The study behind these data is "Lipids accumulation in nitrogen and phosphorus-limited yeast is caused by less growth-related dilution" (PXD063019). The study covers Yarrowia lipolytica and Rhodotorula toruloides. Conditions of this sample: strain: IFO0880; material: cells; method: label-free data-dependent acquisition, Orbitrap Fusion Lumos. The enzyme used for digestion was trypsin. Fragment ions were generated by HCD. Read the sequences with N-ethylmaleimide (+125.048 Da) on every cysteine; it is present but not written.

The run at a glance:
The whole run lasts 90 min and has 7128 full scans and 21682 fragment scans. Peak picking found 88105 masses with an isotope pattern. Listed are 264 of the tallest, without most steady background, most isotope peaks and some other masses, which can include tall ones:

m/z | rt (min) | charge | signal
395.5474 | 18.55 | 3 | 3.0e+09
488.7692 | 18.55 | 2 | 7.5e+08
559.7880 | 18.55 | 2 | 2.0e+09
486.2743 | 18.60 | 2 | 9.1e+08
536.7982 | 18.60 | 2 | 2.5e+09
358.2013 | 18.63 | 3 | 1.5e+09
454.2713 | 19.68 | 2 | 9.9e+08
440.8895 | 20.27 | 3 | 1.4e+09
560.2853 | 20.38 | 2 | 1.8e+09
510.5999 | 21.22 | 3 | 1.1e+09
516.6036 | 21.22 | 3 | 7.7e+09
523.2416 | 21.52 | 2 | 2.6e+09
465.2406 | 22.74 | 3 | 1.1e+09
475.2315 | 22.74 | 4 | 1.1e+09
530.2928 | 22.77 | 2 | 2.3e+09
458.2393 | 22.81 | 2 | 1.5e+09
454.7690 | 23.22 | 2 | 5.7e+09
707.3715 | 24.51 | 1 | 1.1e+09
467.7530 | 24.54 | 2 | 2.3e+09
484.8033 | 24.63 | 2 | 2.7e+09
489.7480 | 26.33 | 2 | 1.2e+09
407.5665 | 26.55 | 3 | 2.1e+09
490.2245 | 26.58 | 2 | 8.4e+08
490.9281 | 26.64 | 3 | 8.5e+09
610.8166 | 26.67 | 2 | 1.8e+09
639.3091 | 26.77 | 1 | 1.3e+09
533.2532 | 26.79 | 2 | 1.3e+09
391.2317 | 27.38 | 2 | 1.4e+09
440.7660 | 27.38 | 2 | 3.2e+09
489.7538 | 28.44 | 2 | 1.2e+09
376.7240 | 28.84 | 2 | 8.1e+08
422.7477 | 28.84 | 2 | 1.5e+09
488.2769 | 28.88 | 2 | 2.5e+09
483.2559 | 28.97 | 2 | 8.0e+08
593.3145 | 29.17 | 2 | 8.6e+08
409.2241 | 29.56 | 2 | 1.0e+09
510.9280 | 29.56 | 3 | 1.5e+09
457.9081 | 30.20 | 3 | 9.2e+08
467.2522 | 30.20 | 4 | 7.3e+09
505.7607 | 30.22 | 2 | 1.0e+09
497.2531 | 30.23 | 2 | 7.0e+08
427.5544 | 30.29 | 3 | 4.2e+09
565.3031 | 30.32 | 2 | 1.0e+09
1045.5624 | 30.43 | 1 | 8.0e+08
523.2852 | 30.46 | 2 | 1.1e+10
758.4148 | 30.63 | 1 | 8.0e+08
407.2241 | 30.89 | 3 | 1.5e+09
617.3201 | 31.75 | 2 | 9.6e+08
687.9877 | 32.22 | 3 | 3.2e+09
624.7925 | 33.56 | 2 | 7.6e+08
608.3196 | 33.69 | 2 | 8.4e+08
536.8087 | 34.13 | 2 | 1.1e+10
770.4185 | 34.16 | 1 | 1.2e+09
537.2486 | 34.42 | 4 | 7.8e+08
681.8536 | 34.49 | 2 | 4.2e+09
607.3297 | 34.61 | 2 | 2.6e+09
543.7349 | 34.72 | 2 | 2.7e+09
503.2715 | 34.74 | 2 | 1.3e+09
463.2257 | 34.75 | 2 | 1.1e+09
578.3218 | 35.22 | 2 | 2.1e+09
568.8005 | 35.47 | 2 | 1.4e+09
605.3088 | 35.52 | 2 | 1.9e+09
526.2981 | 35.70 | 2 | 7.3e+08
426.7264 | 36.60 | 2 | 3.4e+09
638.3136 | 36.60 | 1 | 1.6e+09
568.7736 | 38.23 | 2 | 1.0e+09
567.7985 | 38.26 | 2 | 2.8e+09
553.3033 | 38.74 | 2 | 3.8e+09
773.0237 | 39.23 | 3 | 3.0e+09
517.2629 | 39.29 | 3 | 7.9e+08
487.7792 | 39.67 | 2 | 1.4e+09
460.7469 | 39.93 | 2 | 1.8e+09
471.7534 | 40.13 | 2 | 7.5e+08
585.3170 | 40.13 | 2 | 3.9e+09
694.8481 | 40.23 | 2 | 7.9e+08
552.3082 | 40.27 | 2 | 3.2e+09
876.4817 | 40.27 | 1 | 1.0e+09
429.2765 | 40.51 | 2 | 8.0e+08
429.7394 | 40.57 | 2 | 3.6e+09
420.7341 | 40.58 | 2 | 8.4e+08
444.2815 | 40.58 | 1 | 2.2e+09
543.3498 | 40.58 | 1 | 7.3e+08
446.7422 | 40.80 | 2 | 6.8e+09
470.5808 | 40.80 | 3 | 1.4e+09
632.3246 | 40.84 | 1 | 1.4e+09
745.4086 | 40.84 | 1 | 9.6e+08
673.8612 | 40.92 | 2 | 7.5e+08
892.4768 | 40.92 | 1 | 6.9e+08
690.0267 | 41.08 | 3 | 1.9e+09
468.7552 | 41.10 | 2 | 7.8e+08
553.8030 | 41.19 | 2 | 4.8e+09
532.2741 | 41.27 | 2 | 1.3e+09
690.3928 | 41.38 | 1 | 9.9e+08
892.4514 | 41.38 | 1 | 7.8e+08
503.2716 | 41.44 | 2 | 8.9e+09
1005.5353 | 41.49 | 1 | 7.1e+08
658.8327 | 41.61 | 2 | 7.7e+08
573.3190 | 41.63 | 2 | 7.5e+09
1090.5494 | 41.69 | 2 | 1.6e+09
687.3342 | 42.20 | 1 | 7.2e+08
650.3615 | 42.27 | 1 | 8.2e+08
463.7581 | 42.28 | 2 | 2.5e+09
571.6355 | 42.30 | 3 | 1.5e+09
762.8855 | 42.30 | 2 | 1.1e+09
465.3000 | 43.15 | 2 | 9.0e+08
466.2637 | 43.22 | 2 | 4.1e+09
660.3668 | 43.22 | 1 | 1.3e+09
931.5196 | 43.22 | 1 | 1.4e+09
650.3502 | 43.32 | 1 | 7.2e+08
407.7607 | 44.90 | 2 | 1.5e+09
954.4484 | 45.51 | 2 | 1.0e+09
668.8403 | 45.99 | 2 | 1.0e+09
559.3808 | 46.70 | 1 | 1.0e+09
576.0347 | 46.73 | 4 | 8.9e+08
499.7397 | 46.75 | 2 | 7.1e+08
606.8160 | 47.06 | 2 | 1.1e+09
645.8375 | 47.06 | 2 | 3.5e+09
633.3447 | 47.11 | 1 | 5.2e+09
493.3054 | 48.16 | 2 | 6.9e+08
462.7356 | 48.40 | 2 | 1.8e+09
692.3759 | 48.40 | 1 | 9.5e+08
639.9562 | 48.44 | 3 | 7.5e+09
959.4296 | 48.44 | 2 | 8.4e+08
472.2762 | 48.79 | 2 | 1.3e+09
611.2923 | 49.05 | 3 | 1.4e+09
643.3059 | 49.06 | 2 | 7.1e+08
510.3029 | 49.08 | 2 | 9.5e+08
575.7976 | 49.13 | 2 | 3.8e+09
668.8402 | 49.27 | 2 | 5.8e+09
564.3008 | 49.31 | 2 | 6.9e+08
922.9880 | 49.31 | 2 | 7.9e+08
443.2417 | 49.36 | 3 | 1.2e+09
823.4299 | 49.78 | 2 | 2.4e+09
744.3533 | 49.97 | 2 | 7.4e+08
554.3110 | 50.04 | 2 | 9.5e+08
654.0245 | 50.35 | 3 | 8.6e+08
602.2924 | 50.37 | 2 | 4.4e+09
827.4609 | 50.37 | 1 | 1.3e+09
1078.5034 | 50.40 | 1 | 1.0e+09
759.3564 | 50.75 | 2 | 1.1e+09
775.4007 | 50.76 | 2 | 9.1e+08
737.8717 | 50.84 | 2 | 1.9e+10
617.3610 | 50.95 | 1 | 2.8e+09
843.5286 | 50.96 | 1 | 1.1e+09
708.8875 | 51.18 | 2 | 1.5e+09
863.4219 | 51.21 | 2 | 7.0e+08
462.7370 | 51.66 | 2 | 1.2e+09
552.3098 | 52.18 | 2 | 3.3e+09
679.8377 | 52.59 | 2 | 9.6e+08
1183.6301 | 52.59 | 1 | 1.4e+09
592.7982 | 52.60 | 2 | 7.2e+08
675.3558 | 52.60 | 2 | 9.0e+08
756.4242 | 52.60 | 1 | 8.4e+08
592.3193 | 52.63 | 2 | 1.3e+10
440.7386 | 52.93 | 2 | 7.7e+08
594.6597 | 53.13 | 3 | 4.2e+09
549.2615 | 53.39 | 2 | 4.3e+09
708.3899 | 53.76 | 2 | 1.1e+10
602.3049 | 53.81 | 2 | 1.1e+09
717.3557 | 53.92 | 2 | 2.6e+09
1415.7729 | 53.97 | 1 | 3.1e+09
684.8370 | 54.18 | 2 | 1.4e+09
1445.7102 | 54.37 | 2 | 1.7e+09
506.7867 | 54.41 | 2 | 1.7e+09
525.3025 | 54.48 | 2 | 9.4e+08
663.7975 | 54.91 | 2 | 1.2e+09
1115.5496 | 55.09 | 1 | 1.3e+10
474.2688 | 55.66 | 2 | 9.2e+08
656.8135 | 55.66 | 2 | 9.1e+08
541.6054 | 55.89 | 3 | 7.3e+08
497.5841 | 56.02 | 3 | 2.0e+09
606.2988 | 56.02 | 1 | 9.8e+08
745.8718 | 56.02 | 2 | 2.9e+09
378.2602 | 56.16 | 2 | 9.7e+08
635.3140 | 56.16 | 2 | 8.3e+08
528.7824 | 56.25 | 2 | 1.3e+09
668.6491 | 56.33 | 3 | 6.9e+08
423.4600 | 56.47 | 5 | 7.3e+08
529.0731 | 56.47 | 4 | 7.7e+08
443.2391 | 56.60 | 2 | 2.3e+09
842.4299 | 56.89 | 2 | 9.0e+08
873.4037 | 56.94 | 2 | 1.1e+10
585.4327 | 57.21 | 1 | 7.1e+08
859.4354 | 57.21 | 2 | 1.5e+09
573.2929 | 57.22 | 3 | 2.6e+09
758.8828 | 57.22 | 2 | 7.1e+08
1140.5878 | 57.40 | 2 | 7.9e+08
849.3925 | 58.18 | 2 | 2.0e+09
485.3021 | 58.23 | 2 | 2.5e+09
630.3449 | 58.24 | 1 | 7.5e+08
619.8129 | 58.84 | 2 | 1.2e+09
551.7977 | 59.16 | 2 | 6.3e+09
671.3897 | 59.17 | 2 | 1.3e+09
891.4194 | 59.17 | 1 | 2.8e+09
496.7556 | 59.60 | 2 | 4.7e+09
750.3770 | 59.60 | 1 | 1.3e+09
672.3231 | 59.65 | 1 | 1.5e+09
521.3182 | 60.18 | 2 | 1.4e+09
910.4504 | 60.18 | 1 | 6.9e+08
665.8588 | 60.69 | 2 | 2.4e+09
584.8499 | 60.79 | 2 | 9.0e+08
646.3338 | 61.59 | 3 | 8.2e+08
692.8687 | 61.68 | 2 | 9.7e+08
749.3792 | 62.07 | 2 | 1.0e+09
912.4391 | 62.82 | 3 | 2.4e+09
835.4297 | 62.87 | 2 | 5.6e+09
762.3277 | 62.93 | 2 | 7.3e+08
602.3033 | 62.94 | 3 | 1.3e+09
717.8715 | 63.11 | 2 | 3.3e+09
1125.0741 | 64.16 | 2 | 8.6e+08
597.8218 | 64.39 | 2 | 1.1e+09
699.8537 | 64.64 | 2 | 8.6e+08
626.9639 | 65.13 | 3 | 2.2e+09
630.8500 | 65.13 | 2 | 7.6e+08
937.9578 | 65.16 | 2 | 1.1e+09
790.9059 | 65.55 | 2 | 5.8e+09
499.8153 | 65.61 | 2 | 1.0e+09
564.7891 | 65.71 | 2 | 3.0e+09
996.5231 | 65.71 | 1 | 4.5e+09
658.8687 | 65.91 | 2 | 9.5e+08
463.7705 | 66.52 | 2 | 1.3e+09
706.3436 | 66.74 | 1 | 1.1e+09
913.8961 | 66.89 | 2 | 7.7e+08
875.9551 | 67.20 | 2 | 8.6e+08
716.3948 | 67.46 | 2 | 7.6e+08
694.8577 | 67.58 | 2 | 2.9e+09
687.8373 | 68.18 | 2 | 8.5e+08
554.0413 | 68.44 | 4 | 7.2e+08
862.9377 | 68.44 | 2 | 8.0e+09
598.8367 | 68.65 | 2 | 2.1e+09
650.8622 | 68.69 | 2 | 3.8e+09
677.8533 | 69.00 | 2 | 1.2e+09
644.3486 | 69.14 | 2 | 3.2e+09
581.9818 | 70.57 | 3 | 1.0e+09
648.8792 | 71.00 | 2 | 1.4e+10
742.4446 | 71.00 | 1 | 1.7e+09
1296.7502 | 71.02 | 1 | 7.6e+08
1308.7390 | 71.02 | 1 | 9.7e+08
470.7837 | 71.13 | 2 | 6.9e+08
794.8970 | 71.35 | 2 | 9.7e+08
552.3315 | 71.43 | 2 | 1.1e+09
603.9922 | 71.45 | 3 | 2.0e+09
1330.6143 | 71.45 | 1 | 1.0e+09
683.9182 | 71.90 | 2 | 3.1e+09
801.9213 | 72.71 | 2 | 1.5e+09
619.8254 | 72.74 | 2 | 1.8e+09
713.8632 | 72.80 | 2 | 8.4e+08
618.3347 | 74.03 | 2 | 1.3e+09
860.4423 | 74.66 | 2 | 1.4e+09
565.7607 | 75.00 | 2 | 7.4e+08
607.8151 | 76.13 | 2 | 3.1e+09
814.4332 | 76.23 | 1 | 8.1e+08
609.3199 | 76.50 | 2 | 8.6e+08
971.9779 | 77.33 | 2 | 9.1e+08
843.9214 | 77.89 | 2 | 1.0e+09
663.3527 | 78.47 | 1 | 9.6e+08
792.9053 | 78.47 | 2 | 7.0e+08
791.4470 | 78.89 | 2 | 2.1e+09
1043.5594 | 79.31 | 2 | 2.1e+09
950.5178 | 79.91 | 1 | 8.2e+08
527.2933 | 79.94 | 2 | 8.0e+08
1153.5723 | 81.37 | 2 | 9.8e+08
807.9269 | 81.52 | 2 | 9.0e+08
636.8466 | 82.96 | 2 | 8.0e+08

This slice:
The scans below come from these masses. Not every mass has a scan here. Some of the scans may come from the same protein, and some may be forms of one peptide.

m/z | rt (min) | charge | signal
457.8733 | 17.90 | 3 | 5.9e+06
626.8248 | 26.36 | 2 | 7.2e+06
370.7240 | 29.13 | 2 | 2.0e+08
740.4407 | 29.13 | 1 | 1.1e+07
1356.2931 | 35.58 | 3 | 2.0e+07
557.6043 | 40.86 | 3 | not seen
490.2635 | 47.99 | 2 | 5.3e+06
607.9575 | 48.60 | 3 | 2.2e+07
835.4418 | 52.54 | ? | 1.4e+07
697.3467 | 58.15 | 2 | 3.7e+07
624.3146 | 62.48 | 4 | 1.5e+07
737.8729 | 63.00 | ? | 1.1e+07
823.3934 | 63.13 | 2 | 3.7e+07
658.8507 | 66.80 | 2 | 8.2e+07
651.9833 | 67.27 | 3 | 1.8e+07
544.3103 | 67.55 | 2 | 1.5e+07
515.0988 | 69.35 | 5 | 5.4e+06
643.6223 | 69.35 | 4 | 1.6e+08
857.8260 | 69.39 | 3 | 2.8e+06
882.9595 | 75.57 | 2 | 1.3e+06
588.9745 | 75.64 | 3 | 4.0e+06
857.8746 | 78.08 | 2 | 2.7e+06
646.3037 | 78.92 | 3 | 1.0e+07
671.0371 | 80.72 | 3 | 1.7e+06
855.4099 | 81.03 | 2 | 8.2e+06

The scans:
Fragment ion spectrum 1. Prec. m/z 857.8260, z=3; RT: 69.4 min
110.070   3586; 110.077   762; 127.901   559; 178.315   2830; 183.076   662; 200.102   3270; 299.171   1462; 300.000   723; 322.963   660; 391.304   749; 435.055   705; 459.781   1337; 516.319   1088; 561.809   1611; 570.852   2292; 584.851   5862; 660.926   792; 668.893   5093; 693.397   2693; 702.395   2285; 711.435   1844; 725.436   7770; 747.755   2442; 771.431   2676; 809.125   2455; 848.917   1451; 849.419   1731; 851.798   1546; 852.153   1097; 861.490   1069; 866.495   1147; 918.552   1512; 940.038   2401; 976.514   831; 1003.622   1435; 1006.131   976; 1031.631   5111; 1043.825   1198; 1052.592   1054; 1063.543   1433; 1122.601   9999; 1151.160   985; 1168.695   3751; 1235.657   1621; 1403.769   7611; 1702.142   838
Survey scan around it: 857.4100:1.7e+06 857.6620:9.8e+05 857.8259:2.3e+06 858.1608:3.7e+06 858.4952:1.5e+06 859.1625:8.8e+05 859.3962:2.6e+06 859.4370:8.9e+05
Peak labels: y11 (1122.601), b13²⁺ (725.436), y14 (1403.769), b10²⁺ (584.851), b9 (1031.631), b12²⁺ (668.893), b10 (1168.695), imm H (110.070), y7 (693.397), b17²⁺ (940.038), y14²⁺ (702.395), y11²⁺ (561.809), b8 (918.552), b8²⁺ (459.781), b16²⁺ (866.495), p-NH3³⁺ (852.153), b9²⁺ (516.319), b20²⁺ (1052.592), y22²⁺ (1151.160)
Top candidate: NRPIPIINLHPALPGQFPGAHAIK
Match probability: 90%

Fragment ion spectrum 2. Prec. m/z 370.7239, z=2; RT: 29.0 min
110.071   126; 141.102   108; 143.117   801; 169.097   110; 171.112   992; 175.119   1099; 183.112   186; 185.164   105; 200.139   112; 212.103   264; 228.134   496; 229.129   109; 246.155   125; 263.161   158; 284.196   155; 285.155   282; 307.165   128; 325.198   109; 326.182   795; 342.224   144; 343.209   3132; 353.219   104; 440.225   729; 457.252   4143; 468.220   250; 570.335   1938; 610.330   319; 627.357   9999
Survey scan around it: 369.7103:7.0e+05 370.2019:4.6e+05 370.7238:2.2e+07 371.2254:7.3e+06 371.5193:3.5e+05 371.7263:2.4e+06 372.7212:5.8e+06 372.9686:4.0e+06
Peak labels: y6 (627.357), y4 (457.252), y3 (343.209), y5 (570.335), y1 (175.119), b2 (171.112), a2 (143.117), y3-NH3 (326.182), y4-NH3 (440.225), internal IN (228.134), y6-NH3 (610.330), internal GIN (285.155), internal NP (212.103), b3 (284.196), y2 (246.155), internal IN-CO (200.139), internal PA (169.097), y4²⁺ (229.129), y3-H2O (325.198), internal PA-CO (141.102)
Top candidate: IGINPAR
Match probability: 98%

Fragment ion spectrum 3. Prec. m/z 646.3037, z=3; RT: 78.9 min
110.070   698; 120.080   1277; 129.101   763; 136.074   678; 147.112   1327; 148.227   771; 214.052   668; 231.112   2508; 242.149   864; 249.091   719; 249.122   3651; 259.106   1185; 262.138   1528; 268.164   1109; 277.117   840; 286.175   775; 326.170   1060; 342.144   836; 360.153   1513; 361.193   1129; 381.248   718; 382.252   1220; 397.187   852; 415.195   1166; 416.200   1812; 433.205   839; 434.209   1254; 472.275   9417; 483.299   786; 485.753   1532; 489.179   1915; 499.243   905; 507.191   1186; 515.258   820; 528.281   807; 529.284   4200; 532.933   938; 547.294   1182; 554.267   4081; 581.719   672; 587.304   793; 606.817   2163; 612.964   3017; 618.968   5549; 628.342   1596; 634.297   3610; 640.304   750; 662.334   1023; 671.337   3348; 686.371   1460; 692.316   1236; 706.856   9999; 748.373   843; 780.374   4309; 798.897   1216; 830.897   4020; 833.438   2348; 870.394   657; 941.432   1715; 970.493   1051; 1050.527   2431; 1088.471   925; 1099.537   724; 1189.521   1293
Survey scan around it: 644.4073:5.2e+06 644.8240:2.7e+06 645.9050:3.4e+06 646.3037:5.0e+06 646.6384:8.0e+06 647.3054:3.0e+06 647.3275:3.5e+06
Peak labels: y12²⁺ (706.856), y4 (472.275), y13²⁺ (780.374), y14³⁺ (554.267), y14²⁺ (830.897), a2 (249.122), y11²⁺ (671.337), y7 (833.438), y10²⁺ (606.817), y8²⁺ (485.753), y2 (262.138), b3-H2O (360.153), y6 (686.371), y1 (147.112), imm F (120.080), y14-CH4SO²⁺ (798.897), b4-H2O (507.191), b2-H2O (259.106), internal DPL (326.170), y8 (970.493), y11-H2O²⁺ (662.334), y13-CH4SO²⁺ (748.373), b2 (277.117), y5 (587.304), y1-H2O (129.101), p-H2O³⁺ (640.304), y9 (1099.537), internal TM(ox) (249.091), imm H (110.070)
Top candidate: EFTM(ox)AEIEHFVDPLDK
Match probability: 99%

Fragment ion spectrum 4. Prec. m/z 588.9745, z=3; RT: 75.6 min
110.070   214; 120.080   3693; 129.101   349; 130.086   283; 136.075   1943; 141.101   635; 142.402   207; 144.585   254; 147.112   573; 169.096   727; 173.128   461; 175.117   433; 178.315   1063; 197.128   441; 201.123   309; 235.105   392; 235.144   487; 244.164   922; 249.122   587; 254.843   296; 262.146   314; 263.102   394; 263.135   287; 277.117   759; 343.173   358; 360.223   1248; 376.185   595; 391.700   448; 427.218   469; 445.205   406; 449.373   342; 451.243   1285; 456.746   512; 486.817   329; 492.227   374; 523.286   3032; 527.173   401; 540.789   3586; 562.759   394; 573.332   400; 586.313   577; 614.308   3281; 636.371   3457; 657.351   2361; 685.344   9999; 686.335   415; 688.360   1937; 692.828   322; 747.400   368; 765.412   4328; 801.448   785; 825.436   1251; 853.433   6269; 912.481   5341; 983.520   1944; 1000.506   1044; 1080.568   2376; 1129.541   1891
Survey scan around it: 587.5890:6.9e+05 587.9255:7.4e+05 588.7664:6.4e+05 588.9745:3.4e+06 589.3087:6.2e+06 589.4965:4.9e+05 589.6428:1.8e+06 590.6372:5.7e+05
Peak labels: b5 (685.344), b7 (853.433), y8 (912.481), y7 (765.412), imm F (120.080), y10²⁺ (540.789), y6 (636.371), b4 (614.308), y5 (523.286), y10 (1080.568), a5 (657.351), y9 (983.520), imm Y (136.075), b9 (1129.541), b3 (451.243), a7 (825.436), y4 (360.223), b8 (1000.506), internal FE (277.117), internal AP (169.096), internal AP-CO (141.101), internal FE-CO (249.122), a4 (586.313), y1 (147.112), y8²⁺ (456.746), b7²⁺ (427.218), b6²⁺ (391.700), internal PAFE (445.205), internal YA (235.105), y7-H2O (747.400), b5²⁺ (343.173), y1-H2O (129.101), y5²⁺ (262.146), y1-NH3 (130.086)
Top candidate: RFFYAPAFEIYGGVK
Match probability: 99%
Likely co-fragmented peptide: FDLIDLSTPR, 2+, precursor 588.82. Ions: y1 (175.117), b2 (263.102), b3 (376.185), y5 (573.332), y6 (688.360), y7 (801.448)

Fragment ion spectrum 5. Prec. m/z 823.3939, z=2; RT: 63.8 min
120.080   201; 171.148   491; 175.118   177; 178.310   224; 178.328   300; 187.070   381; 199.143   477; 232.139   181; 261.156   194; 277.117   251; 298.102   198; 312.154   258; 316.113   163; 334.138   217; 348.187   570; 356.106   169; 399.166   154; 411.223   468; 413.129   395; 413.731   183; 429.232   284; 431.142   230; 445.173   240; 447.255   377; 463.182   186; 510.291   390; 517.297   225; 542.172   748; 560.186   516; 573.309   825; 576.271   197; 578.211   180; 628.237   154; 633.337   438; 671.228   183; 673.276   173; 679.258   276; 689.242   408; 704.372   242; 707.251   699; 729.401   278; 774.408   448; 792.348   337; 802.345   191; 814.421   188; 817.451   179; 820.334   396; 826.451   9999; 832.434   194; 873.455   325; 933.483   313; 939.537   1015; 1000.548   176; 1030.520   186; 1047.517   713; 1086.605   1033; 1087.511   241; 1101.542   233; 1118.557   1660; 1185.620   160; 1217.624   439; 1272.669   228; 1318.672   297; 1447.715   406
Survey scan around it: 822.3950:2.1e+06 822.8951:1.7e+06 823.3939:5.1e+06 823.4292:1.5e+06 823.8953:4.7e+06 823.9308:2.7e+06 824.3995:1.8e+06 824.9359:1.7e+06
Peak labels: y10 (826.451), y12 (1086.605), y11 (939.537), y7 (573.309), b5-H2O (542.172), b6 (707.251), b5 (560.186), b6-H2O (689.242), b7 (820.334), b4-H2O (413.129), internal EG (187.070), y9 (729.401), a6 (679.258), internal EF (277.117), b4 (431.142), y14 (1272.669), internal GEF (334.138), imm F (120.080), internal EGE-H2O (298.102), internal EGEF (463.182), y10²⁺ (413.731), y2 (232.139), y1 (175.118), b3-H2O (356.106), internal EGE (316.113)
Top candidate: EDEGEFIPGVGGGGIGR
Match probability: 99%

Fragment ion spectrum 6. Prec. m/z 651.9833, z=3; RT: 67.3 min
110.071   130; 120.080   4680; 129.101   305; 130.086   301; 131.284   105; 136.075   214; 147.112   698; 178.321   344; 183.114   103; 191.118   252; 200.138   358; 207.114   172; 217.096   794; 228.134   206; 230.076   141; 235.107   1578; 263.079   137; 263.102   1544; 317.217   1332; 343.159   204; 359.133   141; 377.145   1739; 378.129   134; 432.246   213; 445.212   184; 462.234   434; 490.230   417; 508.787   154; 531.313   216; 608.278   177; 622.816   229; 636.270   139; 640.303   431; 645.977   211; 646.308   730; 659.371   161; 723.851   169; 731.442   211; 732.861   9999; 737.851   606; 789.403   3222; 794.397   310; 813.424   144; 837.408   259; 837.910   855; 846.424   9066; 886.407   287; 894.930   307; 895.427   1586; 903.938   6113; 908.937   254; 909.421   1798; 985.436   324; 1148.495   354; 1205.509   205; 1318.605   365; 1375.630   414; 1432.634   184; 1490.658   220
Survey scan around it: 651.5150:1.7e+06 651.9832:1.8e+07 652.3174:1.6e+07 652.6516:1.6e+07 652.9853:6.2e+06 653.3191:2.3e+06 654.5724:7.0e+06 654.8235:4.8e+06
Peak labels: y12²⁺ (732.861), y14²⁺ (846.424), y15²⁺ (903.938), imm F (120.080), y13²⁺ (789.403), b3 (377.145), a2 (235.107), b2 (263.102), y3 (317.217), y14-NH3²⁺ (837.910), p-NH3³⁺ (646.308), y1 (147.112), a4 (462.234), b4 (490.230), internal NL-CO (200.138), y15-H2O²⁺ (894.930), y1-H2O (129.101), y1-NH3 (130.086), y14-H2O²⁺ (837.408), y10²⁺ (622.816), y5 (531.313), imm Y (136.075), y4 (432.246), p-H2O³⁺ (645.977), internal NL (228.134), b9-H2O (1205.509), internal DNL (343.159), y12-H2O²⁺ (723.851), y9²⁺ (508.787), internal DN (230.076), b3-H2O (359.133), b5-NH3 (636.270)
Top candidate: FDNLYGCRESLVDGIK
Match probability: 99%

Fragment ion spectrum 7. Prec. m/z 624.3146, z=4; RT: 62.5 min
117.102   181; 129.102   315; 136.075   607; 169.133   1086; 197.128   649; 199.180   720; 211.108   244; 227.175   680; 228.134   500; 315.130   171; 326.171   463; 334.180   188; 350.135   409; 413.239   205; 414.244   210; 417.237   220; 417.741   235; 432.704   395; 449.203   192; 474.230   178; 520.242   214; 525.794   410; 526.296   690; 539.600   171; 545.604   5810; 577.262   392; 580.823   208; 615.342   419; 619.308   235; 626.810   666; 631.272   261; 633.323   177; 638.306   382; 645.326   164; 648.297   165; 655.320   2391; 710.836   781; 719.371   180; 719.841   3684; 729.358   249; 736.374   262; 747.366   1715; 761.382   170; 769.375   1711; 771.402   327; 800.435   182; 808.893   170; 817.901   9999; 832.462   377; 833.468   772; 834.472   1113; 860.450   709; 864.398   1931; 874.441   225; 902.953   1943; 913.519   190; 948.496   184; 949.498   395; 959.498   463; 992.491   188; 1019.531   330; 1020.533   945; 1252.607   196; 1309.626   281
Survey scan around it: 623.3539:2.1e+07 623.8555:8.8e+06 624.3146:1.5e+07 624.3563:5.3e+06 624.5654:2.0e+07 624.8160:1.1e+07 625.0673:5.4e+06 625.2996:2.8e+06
Peak labels: y13²⁺ (817.901), y13³⁺ (545.604), y11²⁺ (719.841), y10²⁺ (655.320), y15²⁺ (902.953), y6 (864.398), b7 (747.366), y12²⁺ (769.375), internal PV-CO (169.133), y11-H2O²⁺ (710.836), b8 (860.450), y9²⁺ (626.810), internal PV (197.128), imm Y (136.075), b2 (228.134), y16²⁺ (959.498), internal PVE (326.171), internal ADY (350.135), y6²⁺ (432.704), b5 (577.262), y4 (638.306), a8 (832.462), y10 (1309.626), b7-H2O (729.358), b2-NH3 (211.108), y14²⁺ (874.441), y9 (1252.607), internal DYLG (449.203), y7 (992.491), a7 (719.371), internal QAD (315.130), y13-H2O²⁺ (808.893)
Top candidate: VQADYLGLPVEGPYKPEHYRY
Match probability: 99%

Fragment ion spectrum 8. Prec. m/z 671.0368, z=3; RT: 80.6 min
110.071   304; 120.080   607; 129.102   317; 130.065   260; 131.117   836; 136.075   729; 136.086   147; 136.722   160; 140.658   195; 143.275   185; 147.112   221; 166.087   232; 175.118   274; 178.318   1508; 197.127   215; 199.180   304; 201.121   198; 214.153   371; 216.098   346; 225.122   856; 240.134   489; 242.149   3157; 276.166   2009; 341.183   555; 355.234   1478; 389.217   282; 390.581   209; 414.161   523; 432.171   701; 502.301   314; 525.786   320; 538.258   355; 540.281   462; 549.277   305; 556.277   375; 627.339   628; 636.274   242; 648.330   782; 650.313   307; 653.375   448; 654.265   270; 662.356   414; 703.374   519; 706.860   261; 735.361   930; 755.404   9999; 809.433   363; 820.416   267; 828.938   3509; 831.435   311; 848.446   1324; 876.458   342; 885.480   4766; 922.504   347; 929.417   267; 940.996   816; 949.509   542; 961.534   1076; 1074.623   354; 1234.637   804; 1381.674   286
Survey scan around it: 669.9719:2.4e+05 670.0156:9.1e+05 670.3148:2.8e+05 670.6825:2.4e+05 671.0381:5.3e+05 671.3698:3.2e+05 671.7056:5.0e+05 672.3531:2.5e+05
Peak labels: y15²⁺ (755.404), y17²⁺ (885.480), y16²⁺ (828.938), b2 (242.149), y2 (276.166), b3 (355.234), y8 (848.446), y9 (961.534), y7 (735.361), b2-NH3 (225.122), y18-NH3²⁺ (940.996), y6 (648.330), imm F (120.080), y18²⁺ (949.509), a2 (214.153), y10 (1074.623), b10²⁺ (525.786), b4 (502.301), internal PGSGHL (549.277), imm H (110.071), internal QLF (389.217), y1 (175.118)
Top candidate: IQLFPGSGHLILSGSLDTR
Match probability: 99%

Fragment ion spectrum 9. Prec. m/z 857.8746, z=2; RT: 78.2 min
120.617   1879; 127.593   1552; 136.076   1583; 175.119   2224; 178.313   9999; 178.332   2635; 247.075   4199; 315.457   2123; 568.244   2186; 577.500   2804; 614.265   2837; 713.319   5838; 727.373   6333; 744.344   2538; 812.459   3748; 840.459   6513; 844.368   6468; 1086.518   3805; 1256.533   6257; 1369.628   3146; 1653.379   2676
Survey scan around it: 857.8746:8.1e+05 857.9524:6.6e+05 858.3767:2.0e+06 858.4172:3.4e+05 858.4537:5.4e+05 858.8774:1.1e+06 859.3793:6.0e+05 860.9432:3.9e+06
Peak labels: b7 (844.368), b11 (1256.533), b6 (713.319), y1 (247.075), b12 (1369.628), b5 (614.265)
Top candidate: AEHFEVMPEDAIVC
Match probability: 90%

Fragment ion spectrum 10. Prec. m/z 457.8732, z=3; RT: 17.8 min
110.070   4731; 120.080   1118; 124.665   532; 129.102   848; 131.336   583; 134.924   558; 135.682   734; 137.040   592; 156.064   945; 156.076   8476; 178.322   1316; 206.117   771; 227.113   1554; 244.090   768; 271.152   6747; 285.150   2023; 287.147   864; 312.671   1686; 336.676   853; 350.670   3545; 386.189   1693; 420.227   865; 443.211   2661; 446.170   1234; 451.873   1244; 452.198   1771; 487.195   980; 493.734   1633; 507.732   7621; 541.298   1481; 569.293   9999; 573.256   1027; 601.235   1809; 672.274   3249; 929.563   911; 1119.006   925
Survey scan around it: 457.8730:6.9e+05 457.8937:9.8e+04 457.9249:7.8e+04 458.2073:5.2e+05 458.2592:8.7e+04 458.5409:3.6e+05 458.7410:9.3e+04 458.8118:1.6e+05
Peak labels: b4 (569.293), y1 (156.076), b8²⁺ (507.732), imm H (110.070), b5²⁺ (350.670), y6 (672.274), b7²⁺ (443.211), b4²⁺ (285.150), y5 (601.235), p-NH3³⁺ (452.198), b6²⁺ (386.189), y2 (227.113), a4 (541.298), p-H2O³⁺ (451.873), internal MANE (446.170), imm F (120.080), b9²⁺ (573.256), y4 (487.195), b2-NH3 (287.147)
Top candidate: FRQHMANEMAH
Match probability: 99%

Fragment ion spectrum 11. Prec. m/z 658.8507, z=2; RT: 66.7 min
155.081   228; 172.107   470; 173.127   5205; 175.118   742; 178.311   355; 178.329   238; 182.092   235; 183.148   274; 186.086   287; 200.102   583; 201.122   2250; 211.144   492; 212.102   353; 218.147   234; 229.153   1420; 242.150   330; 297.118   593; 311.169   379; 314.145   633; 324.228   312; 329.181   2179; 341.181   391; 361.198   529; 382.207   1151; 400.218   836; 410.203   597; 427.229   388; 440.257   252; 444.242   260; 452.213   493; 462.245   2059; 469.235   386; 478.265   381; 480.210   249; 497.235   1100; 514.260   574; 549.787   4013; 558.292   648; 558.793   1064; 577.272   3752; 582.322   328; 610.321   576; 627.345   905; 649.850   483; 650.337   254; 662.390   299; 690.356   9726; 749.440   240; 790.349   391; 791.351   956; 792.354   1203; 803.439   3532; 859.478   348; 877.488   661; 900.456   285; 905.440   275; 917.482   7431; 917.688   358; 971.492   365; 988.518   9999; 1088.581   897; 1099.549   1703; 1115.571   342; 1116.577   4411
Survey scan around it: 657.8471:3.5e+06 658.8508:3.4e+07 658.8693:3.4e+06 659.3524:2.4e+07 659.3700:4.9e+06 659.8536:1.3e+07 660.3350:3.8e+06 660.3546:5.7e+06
Peak labels: y8 (988.518), y5 (690.356), y7 (917.482), a2 (173.127), y9 (1116.577), y9-H2O²⁺ (549.787), y4 (577.272), y6 (803.439), b2 (201.122), b3 (329.181), y3 (462.245), y9-NH3 (1099.549), b4-H2O (382.207), b5-NH3 (497.235), y9²⁺ (558.793), b6 (627.345), b4 (400.218), y1 (175.118), internal QAN (314.145), internal QA (200.102), b6-NH3 (610.321), b5 (514.260), y2 (361.198), p-H2O²⁺ (649.850), internal QA-CO (172.107), internal LQAN (427.229), b3-H2O (311.169), y8-NH3 (971.492), internal LQ (242.150), internal AN (186.086), y7-NH3 (900.456), p-NH3²⁺ (650.337)
Top candidate: SLQANIIDTWR
Match probability: 99%

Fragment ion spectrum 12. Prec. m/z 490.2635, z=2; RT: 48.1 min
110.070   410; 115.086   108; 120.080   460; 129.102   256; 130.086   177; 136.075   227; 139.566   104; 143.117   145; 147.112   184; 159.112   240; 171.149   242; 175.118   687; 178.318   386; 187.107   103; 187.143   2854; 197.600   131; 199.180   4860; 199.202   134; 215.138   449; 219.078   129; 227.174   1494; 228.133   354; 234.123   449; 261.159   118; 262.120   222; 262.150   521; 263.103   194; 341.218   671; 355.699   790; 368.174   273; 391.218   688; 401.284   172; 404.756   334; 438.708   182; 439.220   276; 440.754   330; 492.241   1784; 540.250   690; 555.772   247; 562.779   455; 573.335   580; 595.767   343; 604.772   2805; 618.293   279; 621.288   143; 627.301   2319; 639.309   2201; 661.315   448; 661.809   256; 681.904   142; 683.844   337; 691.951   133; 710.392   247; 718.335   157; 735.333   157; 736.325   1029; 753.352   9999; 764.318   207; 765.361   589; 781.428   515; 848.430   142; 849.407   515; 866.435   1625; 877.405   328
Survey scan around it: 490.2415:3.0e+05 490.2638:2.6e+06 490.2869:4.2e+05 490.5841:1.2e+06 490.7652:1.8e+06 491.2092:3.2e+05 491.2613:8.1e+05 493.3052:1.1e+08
Peak labels: y6 (753.352), a2 (199.180), y5 (639.309), y4 (492.241), y7 (866.435), b2 (227.174), y6-NH3 (736.325), y1 (175.118), b3 (341.218), y2 (262.150), y7-NH3 (849.407), imm F (120.080), internal NF-CO (234.123), internal LN (228.133), y6-H2O²⁺ (368.174), internal NF (262.120), y7-H2O (848.430)
Top candidate: LLNFTESR
Match probability: 99%

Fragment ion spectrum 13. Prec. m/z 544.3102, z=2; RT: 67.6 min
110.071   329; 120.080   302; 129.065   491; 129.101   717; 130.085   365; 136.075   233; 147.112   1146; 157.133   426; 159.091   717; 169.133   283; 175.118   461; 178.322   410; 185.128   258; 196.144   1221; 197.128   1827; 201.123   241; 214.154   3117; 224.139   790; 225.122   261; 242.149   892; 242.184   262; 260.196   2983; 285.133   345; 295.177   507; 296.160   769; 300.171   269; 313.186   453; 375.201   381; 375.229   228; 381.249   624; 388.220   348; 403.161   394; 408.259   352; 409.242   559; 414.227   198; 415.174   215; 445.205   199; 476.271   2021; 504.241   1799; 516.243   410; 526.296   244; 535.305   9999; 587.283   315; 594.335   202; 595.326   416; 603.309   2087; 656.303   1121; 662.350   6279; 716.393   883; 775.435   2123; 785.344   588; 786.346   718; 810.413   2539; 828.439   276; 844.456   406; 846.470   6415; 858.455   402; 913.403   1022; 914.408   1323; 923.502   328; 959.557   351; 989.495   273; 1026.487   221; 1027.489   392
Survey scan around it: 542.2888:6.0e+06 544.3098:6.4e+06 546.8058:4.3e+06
Peak labels: p-H2O²⁺ (535.305), y7 (846.470), y5 (662.350), a2 (214.154), y2 (260.196), b7-H2O (810.413), y6 (775.435), y4 (476.271), y1 (147.112), b2 (242.149), b2-H2O (224.139), b3-NH3 (296.160), y1-H2O (129.101), imm W (159.091), b4-NH3 (409.242), b3-H2O (295.177), b3 (313.186), internal IA-CO (157.133), b5-NH3 (595.326), internal LWTD (516.243), internal WTD (403.161), y1-NH3 (130.085), b4-H2O (408.259), y8 (959.557), y6²⁺ (388.220), b8-H2O (923.502), internal LW (300.171), y2-H2O (242.184), b2-NH3 (225.122), internal IA (185.128), b5-H2O (594.335)
Top candidate: QIALWTDIK
Match probability: 99%

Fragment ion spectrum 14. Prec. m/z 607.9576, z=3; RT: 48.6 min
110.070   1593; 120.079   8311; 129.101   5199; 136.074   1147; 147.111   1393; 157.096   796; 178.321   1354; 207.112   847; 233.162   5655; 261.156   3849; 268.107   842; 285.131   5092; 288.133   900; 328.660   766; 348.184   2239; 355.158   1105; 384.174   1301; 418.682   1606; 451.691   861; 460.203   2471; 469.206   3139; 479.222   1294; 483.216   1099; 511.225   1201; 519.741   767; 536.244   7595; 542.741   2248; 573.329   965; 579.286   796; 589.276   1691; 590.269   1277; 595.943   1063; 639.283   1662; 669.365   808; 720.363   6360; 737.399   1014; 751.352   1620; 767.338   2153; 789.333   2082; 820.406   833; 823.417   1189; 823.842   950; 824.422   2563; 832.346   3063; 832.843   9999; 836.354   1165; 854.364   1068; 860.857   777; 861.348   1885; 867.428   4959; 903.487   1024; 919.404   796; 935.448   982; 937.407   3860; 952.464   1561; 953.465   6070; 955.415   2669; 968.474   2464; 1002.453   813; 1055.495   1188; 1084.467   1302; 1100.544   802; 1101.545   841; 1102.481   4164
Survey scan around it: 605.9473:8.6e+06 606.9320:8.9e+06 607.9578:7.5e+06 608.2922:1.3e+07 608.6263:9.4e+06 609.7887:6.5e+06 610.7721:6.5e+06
Peak labels: imm F (120.079), y5 (536.244), y7 (720.363), y1-H2O (129.101), b2 (285.131), y8 (867.428), b9 (1102.481), b8-H2O (937.407), y2 (261.156), b8-H2O²⁺ (469.206), b8 (955.415), y9 (968.474), b9-H2O²⁺ (542.741), y3 (348.184), b6 (767.338), b5 (639.283), b7-H2O²⁺ (418.682), imm H (110.070), y1 (147.111), b9-H2O (1084.467), b6²⁺ (384.174), y4 (479.222), b4 (511.225), b7-H2O (836.354), internal PEQ (355.158), internal PEQQ (483.216), b7 (854.364), y10-NH3²⁺ (519.741)
Top candidate: FHPEQQSTFLAGMSNK
Match probability: 99%

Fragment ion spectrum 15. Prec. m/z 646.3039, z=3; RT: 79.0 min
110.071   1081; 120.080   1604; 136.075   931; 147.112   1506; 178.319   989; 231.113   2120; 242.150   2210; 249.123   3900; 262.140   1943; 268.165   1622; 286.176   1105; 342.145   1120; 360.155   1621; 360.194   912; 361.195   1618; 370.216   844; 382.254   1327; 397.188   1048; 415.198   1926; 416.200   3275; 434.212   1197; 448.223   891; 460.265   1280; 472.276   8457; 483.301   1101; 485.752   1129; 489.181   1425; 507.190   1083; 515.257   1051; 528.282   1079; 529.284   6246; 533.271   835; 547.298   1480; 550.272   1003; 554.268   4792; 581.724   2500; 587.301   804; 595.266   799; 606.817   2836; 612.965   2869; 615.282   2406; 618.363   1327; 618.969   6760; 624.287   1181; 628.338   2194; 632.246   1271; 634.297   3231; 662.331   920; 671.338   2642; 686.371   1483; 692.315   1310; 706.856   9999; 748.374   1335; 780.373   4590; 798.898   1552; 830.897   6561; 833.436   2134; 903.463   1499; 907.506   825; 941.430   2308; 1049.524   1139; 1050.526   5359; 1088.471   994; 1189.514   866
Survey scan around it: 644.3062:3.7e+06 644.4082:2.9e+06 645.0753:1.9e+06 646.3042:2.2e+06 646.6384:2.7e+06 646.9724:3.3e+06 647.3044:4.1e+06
Same precursor as scan 3 and at about the same time. Recurring here: that scan's y7, y8²⁺, y10²⁺, y11²⁺, y12²⁺, y13²⁺, y14²⁺ and y14³⁺.
Peak labels: y12²⁺ (706.856), y4 (472.276), y14²⁺ (830.897), y14³⁺ (554.268), y13²⁺ (780.373), a2 (249.123), y10²⁺ (606.817), y11²⁺ (671.338), y7 (833.436), y2 (262.140), b3-H2O (360.155), imm F (120.080), y14-CH4SO²⁺ (798.898), y1 (147.112), y6 (686.371), y13-CH4SO²⁺ (748.374), y8²⁺ (485.752), b4-H2O (507.190), imm H (110.071), y9²⁺ (550.272), y11-H2O²⁺ (662.331), y5 (587.301)
Top candidate: EFTM(ox)AEIEHFVDPLDK
Match probability: 99%

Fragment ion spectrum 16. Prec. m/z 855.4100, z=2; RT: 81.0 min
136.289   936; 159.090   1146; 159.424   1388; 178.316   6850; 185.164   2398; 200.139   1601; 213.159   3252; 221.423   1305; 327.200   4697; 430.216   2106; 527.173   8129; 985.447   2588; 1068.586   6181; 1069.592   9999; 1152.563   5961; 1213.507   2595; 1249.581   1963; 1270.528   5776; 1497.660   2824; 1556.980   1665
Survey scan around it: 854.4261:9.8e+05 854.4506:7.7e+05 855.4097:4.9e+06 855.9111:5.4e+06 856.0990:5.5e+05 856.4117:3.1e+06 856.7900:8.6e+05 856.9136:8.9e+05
Peak labels: y11 (1270.528), b3 (327.200), b2 (213.159), y13 (1497.660), y10 (1213.507), y9 (985.447), a2 (185.164), imm W (159.090)
Top candidate: LVNLGCATGHPSWVM
Match probability: 90%

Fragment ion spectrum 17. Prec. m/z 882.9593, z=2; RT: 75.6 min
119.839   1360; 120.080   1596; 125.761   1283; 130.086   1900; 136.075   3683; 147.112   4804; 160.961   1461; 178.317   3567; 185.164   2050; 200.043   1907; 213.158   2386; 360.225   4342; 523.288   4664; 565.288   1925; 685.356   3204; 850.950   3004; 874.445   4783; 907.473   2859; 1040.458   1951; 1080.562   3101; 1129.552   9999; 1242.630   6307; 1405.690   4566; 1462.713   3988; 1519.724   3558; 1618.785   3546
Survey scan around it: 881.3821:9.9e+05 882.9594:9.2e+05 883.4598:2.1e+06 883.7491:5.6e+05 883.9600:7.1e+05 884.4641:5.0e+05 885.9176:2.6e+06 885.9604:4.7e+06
The same neutral mass as scan 4, at another charge and at about the same time. The peaks in common include scan 4's b5, b9, y1, y4, y5 and y10.
Peak labels: b9 (1129.552), b10 (1242.630), y1 (147.112), p-NH3²⁺ (874.445), y5 (523.288), b11 (1405.690), y4 (360.225), b12 (1462.713), imm Y (136.075), b13 (1519.724), b14 (1618.785), b5 (685.356), y10 (1080.562), b9²⁺ (565.288), y1-NH3 (130.086), imm F (120.080)
Top candidate: RFFYAPAFEIYGGVK
Match probability: 99%

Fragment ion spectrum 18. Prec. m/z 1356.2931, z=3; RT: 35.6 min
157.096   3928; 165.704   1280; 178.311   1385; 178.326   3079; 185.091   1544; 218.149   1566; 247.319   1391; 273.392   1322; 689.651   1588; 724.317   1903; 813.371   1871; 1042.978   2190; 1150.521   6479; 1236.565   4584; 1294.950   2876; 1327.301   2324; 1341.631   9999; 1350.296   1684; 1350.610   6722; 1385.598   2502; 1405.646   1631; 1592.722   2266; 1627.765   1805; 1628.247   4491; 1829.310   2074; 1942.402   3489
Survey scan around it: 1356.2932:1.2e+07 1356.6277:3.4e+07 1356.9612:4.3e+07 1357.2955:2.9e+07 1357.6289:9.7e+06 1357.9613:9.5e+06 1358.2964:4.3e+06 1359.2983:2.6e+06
Peak labels: y26²⁺ (1341.631), p-NH3³⁺ (1350.610), y22²⁺ (1150.521), y24²⁺ (1236.565), a2 (157.096), b14 (1385.598), y19²⁺ (1042.978), b8-H2O (724.317), b9 (813.371), y31²⁺ (1627.765), p-H2O³⁺ (1350.296), y2 (218.149), b2 (185.091)
Top candidate: SPPQSSSAAAMNQQPITAGSASGGQHNQQQQQMSQATQAK
Match probability: 60%
Lower-ranked matches: other - 40%

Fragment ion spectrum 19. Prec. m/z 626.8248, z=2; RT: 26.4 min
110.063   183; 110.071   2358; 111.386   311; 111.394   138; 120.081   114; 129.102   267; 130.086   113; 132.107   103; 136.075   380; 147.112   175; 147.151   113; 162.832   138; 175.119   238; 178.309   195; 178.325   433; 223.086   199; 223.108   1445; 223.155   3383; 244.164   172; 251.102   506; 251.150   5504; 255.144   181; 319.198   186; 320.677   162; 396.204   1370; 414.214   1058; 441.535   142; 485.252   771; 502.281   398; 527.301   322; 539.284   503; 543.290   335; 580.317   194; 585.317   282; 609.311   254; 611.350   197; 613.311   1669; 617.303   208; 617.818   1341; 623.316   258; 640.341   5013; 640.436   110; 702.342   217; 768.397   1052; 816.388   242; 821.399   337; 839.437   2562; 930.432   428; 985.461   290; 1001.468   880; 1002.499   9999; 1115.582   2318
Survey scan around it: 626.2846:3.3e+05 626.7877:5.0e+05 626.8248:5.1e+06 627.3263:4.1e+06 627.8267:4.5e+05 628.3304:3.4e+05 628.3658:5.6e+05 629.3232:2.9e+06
Peak labels: y9 (1002.499), b2 (251.150), y6 (640.341), a2 (223.155), y8 (839.437), imm H (110.071), y10 (1115.582), b5 (613.311), b3-H2O (396.204), p-H2O²⁺ (617.818), b3 (414.214), y7 (768.397), b4 (485.252), imm Y (136.075), y5 (543.290), a5 (585.317), y6-NH3 (623.316), y1 (175.119), y2-NH3 (255.144), y6²⁺ (320.677)
Top candidate: HLYAQPPSSPR
Match probability: 99%

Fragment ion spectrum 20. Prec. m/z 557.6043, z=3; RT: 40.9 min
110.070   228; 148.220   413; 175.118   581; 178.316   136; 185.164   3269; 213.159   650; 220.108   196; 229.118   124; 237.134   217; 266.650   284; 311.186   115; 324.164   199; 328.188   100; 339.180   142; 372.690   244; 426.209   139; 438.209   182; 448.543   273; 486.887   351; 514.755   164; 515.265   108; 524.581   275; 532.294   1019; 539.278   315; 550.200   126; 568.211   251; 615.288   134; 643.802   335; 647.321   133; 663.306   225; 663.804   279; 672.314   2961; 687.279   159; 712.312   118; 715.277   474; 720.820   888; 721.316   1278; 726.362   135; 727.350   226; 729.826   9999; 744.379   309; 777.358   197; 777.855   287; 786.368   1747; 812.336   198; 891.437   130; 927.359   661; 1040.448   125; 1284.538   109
Peak labels: nothing assigned
Top candidate: no peptide assigned

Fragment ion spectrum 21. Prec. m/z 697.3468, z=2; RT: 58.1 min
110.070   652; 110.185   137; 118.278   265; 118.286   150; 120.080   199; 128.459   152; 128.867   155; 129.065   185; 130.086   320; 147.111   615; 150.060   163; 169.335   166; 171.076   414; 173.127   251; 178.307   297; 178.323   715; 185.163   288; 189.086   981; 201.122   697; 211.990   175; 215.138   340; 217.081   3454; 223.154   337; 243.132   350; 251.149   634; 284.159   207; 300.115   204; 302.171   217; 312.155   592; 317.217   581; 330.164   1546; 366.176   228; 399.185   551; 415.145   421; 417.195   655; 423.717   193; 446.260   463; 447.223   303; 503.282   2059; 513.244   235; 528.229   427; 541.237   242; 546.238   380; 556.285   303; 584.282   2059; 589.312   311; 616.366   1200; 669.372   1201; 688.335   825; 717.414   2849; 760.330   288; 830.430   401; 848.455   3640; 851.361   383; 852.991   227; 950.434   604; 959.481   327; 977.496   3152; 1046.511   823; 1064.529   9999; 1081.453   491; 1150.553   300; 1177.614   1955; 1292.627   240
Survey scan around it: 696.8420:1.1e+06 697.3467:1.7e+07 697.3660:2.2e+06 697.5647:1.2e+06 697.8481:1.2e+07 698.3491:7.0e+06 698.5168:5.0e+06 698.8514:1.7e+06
Peak labels: y10 (1064.529), y8 (848.455), b2 (217.081), y9 (977.496), y7 (717.414), y5 (503.282), y11 (1177.614), b3 (330.164), y6 (616.366), a2 (189.086), p-H2O²⁺ (688.335), y10-H2O (1046.511), internal IS (201.122), b4 (417.195), y1 (147.111), b3-H2O (312.155), y3 (317.217), b4-H2O (399.185), y4 (446.260), b5-H2O (528.229), y8-H2O (830.430), b5 (546.238), internal TI (215.138), y9-H2O (959.481), y1-NH3 (130.086), y11²⁺ (589.312), b7-H2O (760.330), internal IS-CO (173.127), y12 (1292.627), a3 (302.171)
Top candidate: TDISEMTIGEAVK
Match probability: 99%

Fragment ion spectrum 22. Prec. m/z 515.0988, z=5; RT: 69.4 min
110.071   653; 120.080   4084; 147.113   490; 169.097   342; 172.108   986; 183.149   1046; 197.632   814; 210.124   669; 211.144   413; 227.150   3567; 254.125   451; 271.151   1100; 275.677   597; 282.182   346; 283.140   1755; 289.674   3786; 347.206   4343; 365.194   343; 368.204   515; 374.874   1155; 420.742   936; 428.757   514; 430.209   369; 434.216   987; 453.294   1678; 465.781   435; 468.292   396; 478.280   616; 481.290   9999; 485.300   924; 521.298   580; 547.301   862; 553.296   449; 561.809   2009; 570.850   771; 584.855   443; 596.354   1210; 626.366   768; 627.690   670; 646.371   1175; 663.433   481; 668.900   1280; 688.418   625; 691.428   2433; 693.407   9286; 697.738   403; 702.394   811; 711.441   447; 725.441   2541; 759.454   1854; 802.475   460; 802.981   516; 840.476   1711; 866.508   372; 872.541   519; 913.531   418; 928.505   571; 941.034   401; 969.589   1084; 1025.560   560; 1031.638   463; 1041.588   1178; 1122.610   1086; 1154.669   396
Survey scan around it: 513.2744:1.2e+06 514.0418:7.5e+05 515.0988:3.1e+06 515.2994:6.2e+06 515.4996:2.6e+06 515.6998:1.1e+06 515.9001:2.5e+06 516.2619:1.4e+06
Same neutral mass as scan 1, at another charge and at about the same time. The peaks in common include that scan's b10²⁺, b12²⁺, b13²⁺, b16²⁺, y7, y11, y11²⁺ and y14²⁺.
Peak labels: b4 (481.290), y7 (693.407), y7²⁺ (347.206), imm F (120.080), b5²⁺ (289.674), b13²⁺ (725.441), b6 (691.428), y11²⁺ (561.809), internal PGQ (283.140), y8 (840.476), a4 (453.294), b12²⁺ (668.900), y6 (596.354), y11³⁺ (374.874), b2 (271.151), y11 (1122.610), internal PI-CO (183.149), internal PGAHA (434.216), y8²⁺ (420.742), internal PGAHAI (547.301), y14²⁺ (702.394), y18³⁺ (627.690), imm H (110.071), internal PIINLH (688.418), internal INLH (478.280), y10 (1025.560), b15²⁺+i (802.981), b3 (368.204), y1 (147.113), a6 (663.433), b9 (1031.638), b15²⁺ (802.475), b2-NH3 (254.125), y11-NH3²⁺ (553.296), b10²⁺ (584.855), internal PI (211.144), y20³⁺ (697.738), y18²⁺ (941.034), y4 (468.292), b16²⁺ (866.508), internal PGQF (430.209), internal PAL (282.182), internal NLH (365.194), internal PA (169.097)
Top candidate: NRPIPIINLHPALPGQFPGAHAIK
Match probability: 99%

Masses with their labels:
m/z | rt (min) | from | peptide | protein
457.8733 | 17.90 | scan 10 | FRQHMANEMAH | glycine--tRNA ligase (A0A2T0A7F7)
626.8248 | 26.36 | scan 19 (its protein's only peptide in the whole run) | HLYAQPPSSPR | Rad60/SUMO-like domain-containing protein (A0A0K3CL61) (rests on one peptide)
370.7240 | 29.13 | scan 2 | IGINPAR | glycine--tRNA ligase (A0A2T0A7F7)
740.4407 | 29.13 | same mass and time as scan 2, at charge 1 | IGINPAR | glycine--tRNA ligase (A0A2T0A7F7)
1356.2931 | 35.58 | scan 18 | SPPQSSSAAAMNQQPITAGSASGGQHNQQQQQMSQATQAK (uncertain) | BY PROTMAP: gi|342321383|gb|EGU13317.1| putative Serine/threonine-protein kinase [Rhodotorula glutinis ATCC 204091] (A0A0K3C8U6), if the peptide is right
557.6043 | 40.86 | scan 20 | no label | -
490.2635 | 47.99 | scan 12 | LLNFTESR | BY PROTMAP: gi|342321383|gb|EGU13317.1| putative Serine/threonine-protein kinase [Rhodotorula glutinis ATCC 204091] (A0A0K3C8U6)
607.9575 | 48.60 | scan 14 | FHPEQQSTFLAGMSNK | Pre-mRNA-processing factor 17 (A0A0K3CKP2)
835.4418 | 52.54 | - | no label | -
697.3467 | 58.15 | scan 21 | TDISEMTIGEAVK | glycine--tRNA ligase (A0A2T0A7F7)
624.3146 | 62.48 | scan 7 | VQADYLGLPVEGPYKPEHYRY | Adenosylhomocysteinase (A0A2T0AD12)
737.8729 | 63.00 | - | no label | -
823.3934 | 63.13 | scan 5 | EDEGEFIPGVGGGGIGR | BY PROTMAP: gi|342321383|gb|EGU13317.1| putative Serine/threonine-protein kinase [Rhodotorula glutinis ATCC 204091] (A0A0K3C8U6)
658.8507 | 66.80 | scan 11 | SLQANIIDTWR | glycine--tRNA ligase (A0A2T0A7F7)
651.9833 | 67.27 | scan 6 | FDNLYGCRESLVDGIK | Adenosylhomocysteinase (A0A2T0AD12)
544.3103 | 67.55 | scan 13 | QIALWTDIK | Adenosylhomocysteinase (A0A2T0AD12)
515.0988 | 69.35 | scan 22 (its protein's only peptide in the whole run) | NRPIPIINLHPALPGQFPGAHAIK | BY PROTMAP: gi|342319798|gb|EGU11744.1| putative Phosphoribosylglycinamide formyltransferase [Rhodotorula glutinis ATCC 204091] (A0A0K3CGY1) (rests on one peptide)
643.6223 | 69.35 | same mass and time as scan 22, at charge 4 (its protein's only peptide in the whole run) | NRPIPIINLHPALPGQFPGAHAIK | BY PROTMAP: gi|342319798|gb|EGU11744.1| putative Phosphoribosylglycinamide formyltransferase [Rhodotorula glutinis ATCC 204091] (A0A0K3CGY1) (rests on one peptide)
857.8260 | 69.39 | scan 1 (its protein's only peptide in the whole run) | NRPIPIINLHPALPGQFPGAHAIK | BY PROTMAP: gi|342319798|gb|EGU11744.1| putative Phosphoribosylglycinamide formyltransferase [Rhodotorula glutinis ATCC 204091] (A0A0K3CGY1) (rests on one peptide)
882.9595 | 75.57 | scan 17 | RFFYAPAFEIYGGVK | glycine--tRNA ligase (A0A2T0A7F7)
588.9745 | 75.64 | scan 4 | RFFYAPAFEIYGGVK | glycine--tRNA ligase (A0A2T0A7F7)
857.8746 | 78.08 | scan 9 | AEHFEVMPEDAIVC | Adenosylhomocysteinase (A0A2T0AD12)
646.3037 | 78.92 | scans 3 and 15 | EFTM(ox)AEIEHFVDPLDK | glycine--tRNA ligase (A0A2T0A7F7)
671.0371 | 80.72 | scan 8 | IQLFPGSGHLILSGSLDTR | Pre-mRNA-processing factor 17 (A0A0K3CKP2)
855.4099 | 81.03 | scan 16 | LVNLGCATGHPSWVM | Adenosylhomocysteinase (A0A2T0AD12)

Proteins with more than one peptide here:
- Scans 2, 3, 4, 10, 11, 15, 17 and 21: 6 peptides of glycine--tRNA ligase (AAT19DRAFT_15504, A0A2T0A7F7). These scans cover residues 100-114, 125-135, 343-358, 384-396, 419-425 and 428-438 of its 729 residues.
- Scans 5 and 12: 2 peptides of BY PROTMAP: gi|342321383|gb|EGU13317.1| putative Serine/threonine-protein kinase [Rhodotorula glutinis ATCC 204091] (FGENESH: predicted gene_2.308, A0A0K3C8U6). These scans cover residues 222-229 and 312-328 of its 650 residues. Scan 18 may belong here too.
- Scans 6, 7, 9, 13 and 16: 5 peptides of Adenosylhomocysteinase (AAT19DRAFT_12912, A0A2T0AD12). These scans cover residues 187-202, 282-295, 355-369, 380-388 and 423-443 of its 443 residues.
- Scans 8 and 14: 2 peptides of Pre-mRNA-processing factor 17 (FGENESH: predicted gene_10.216, A0A0K3CKP2). These scans cover residues 364-382 and 451-466 of its 647 residues.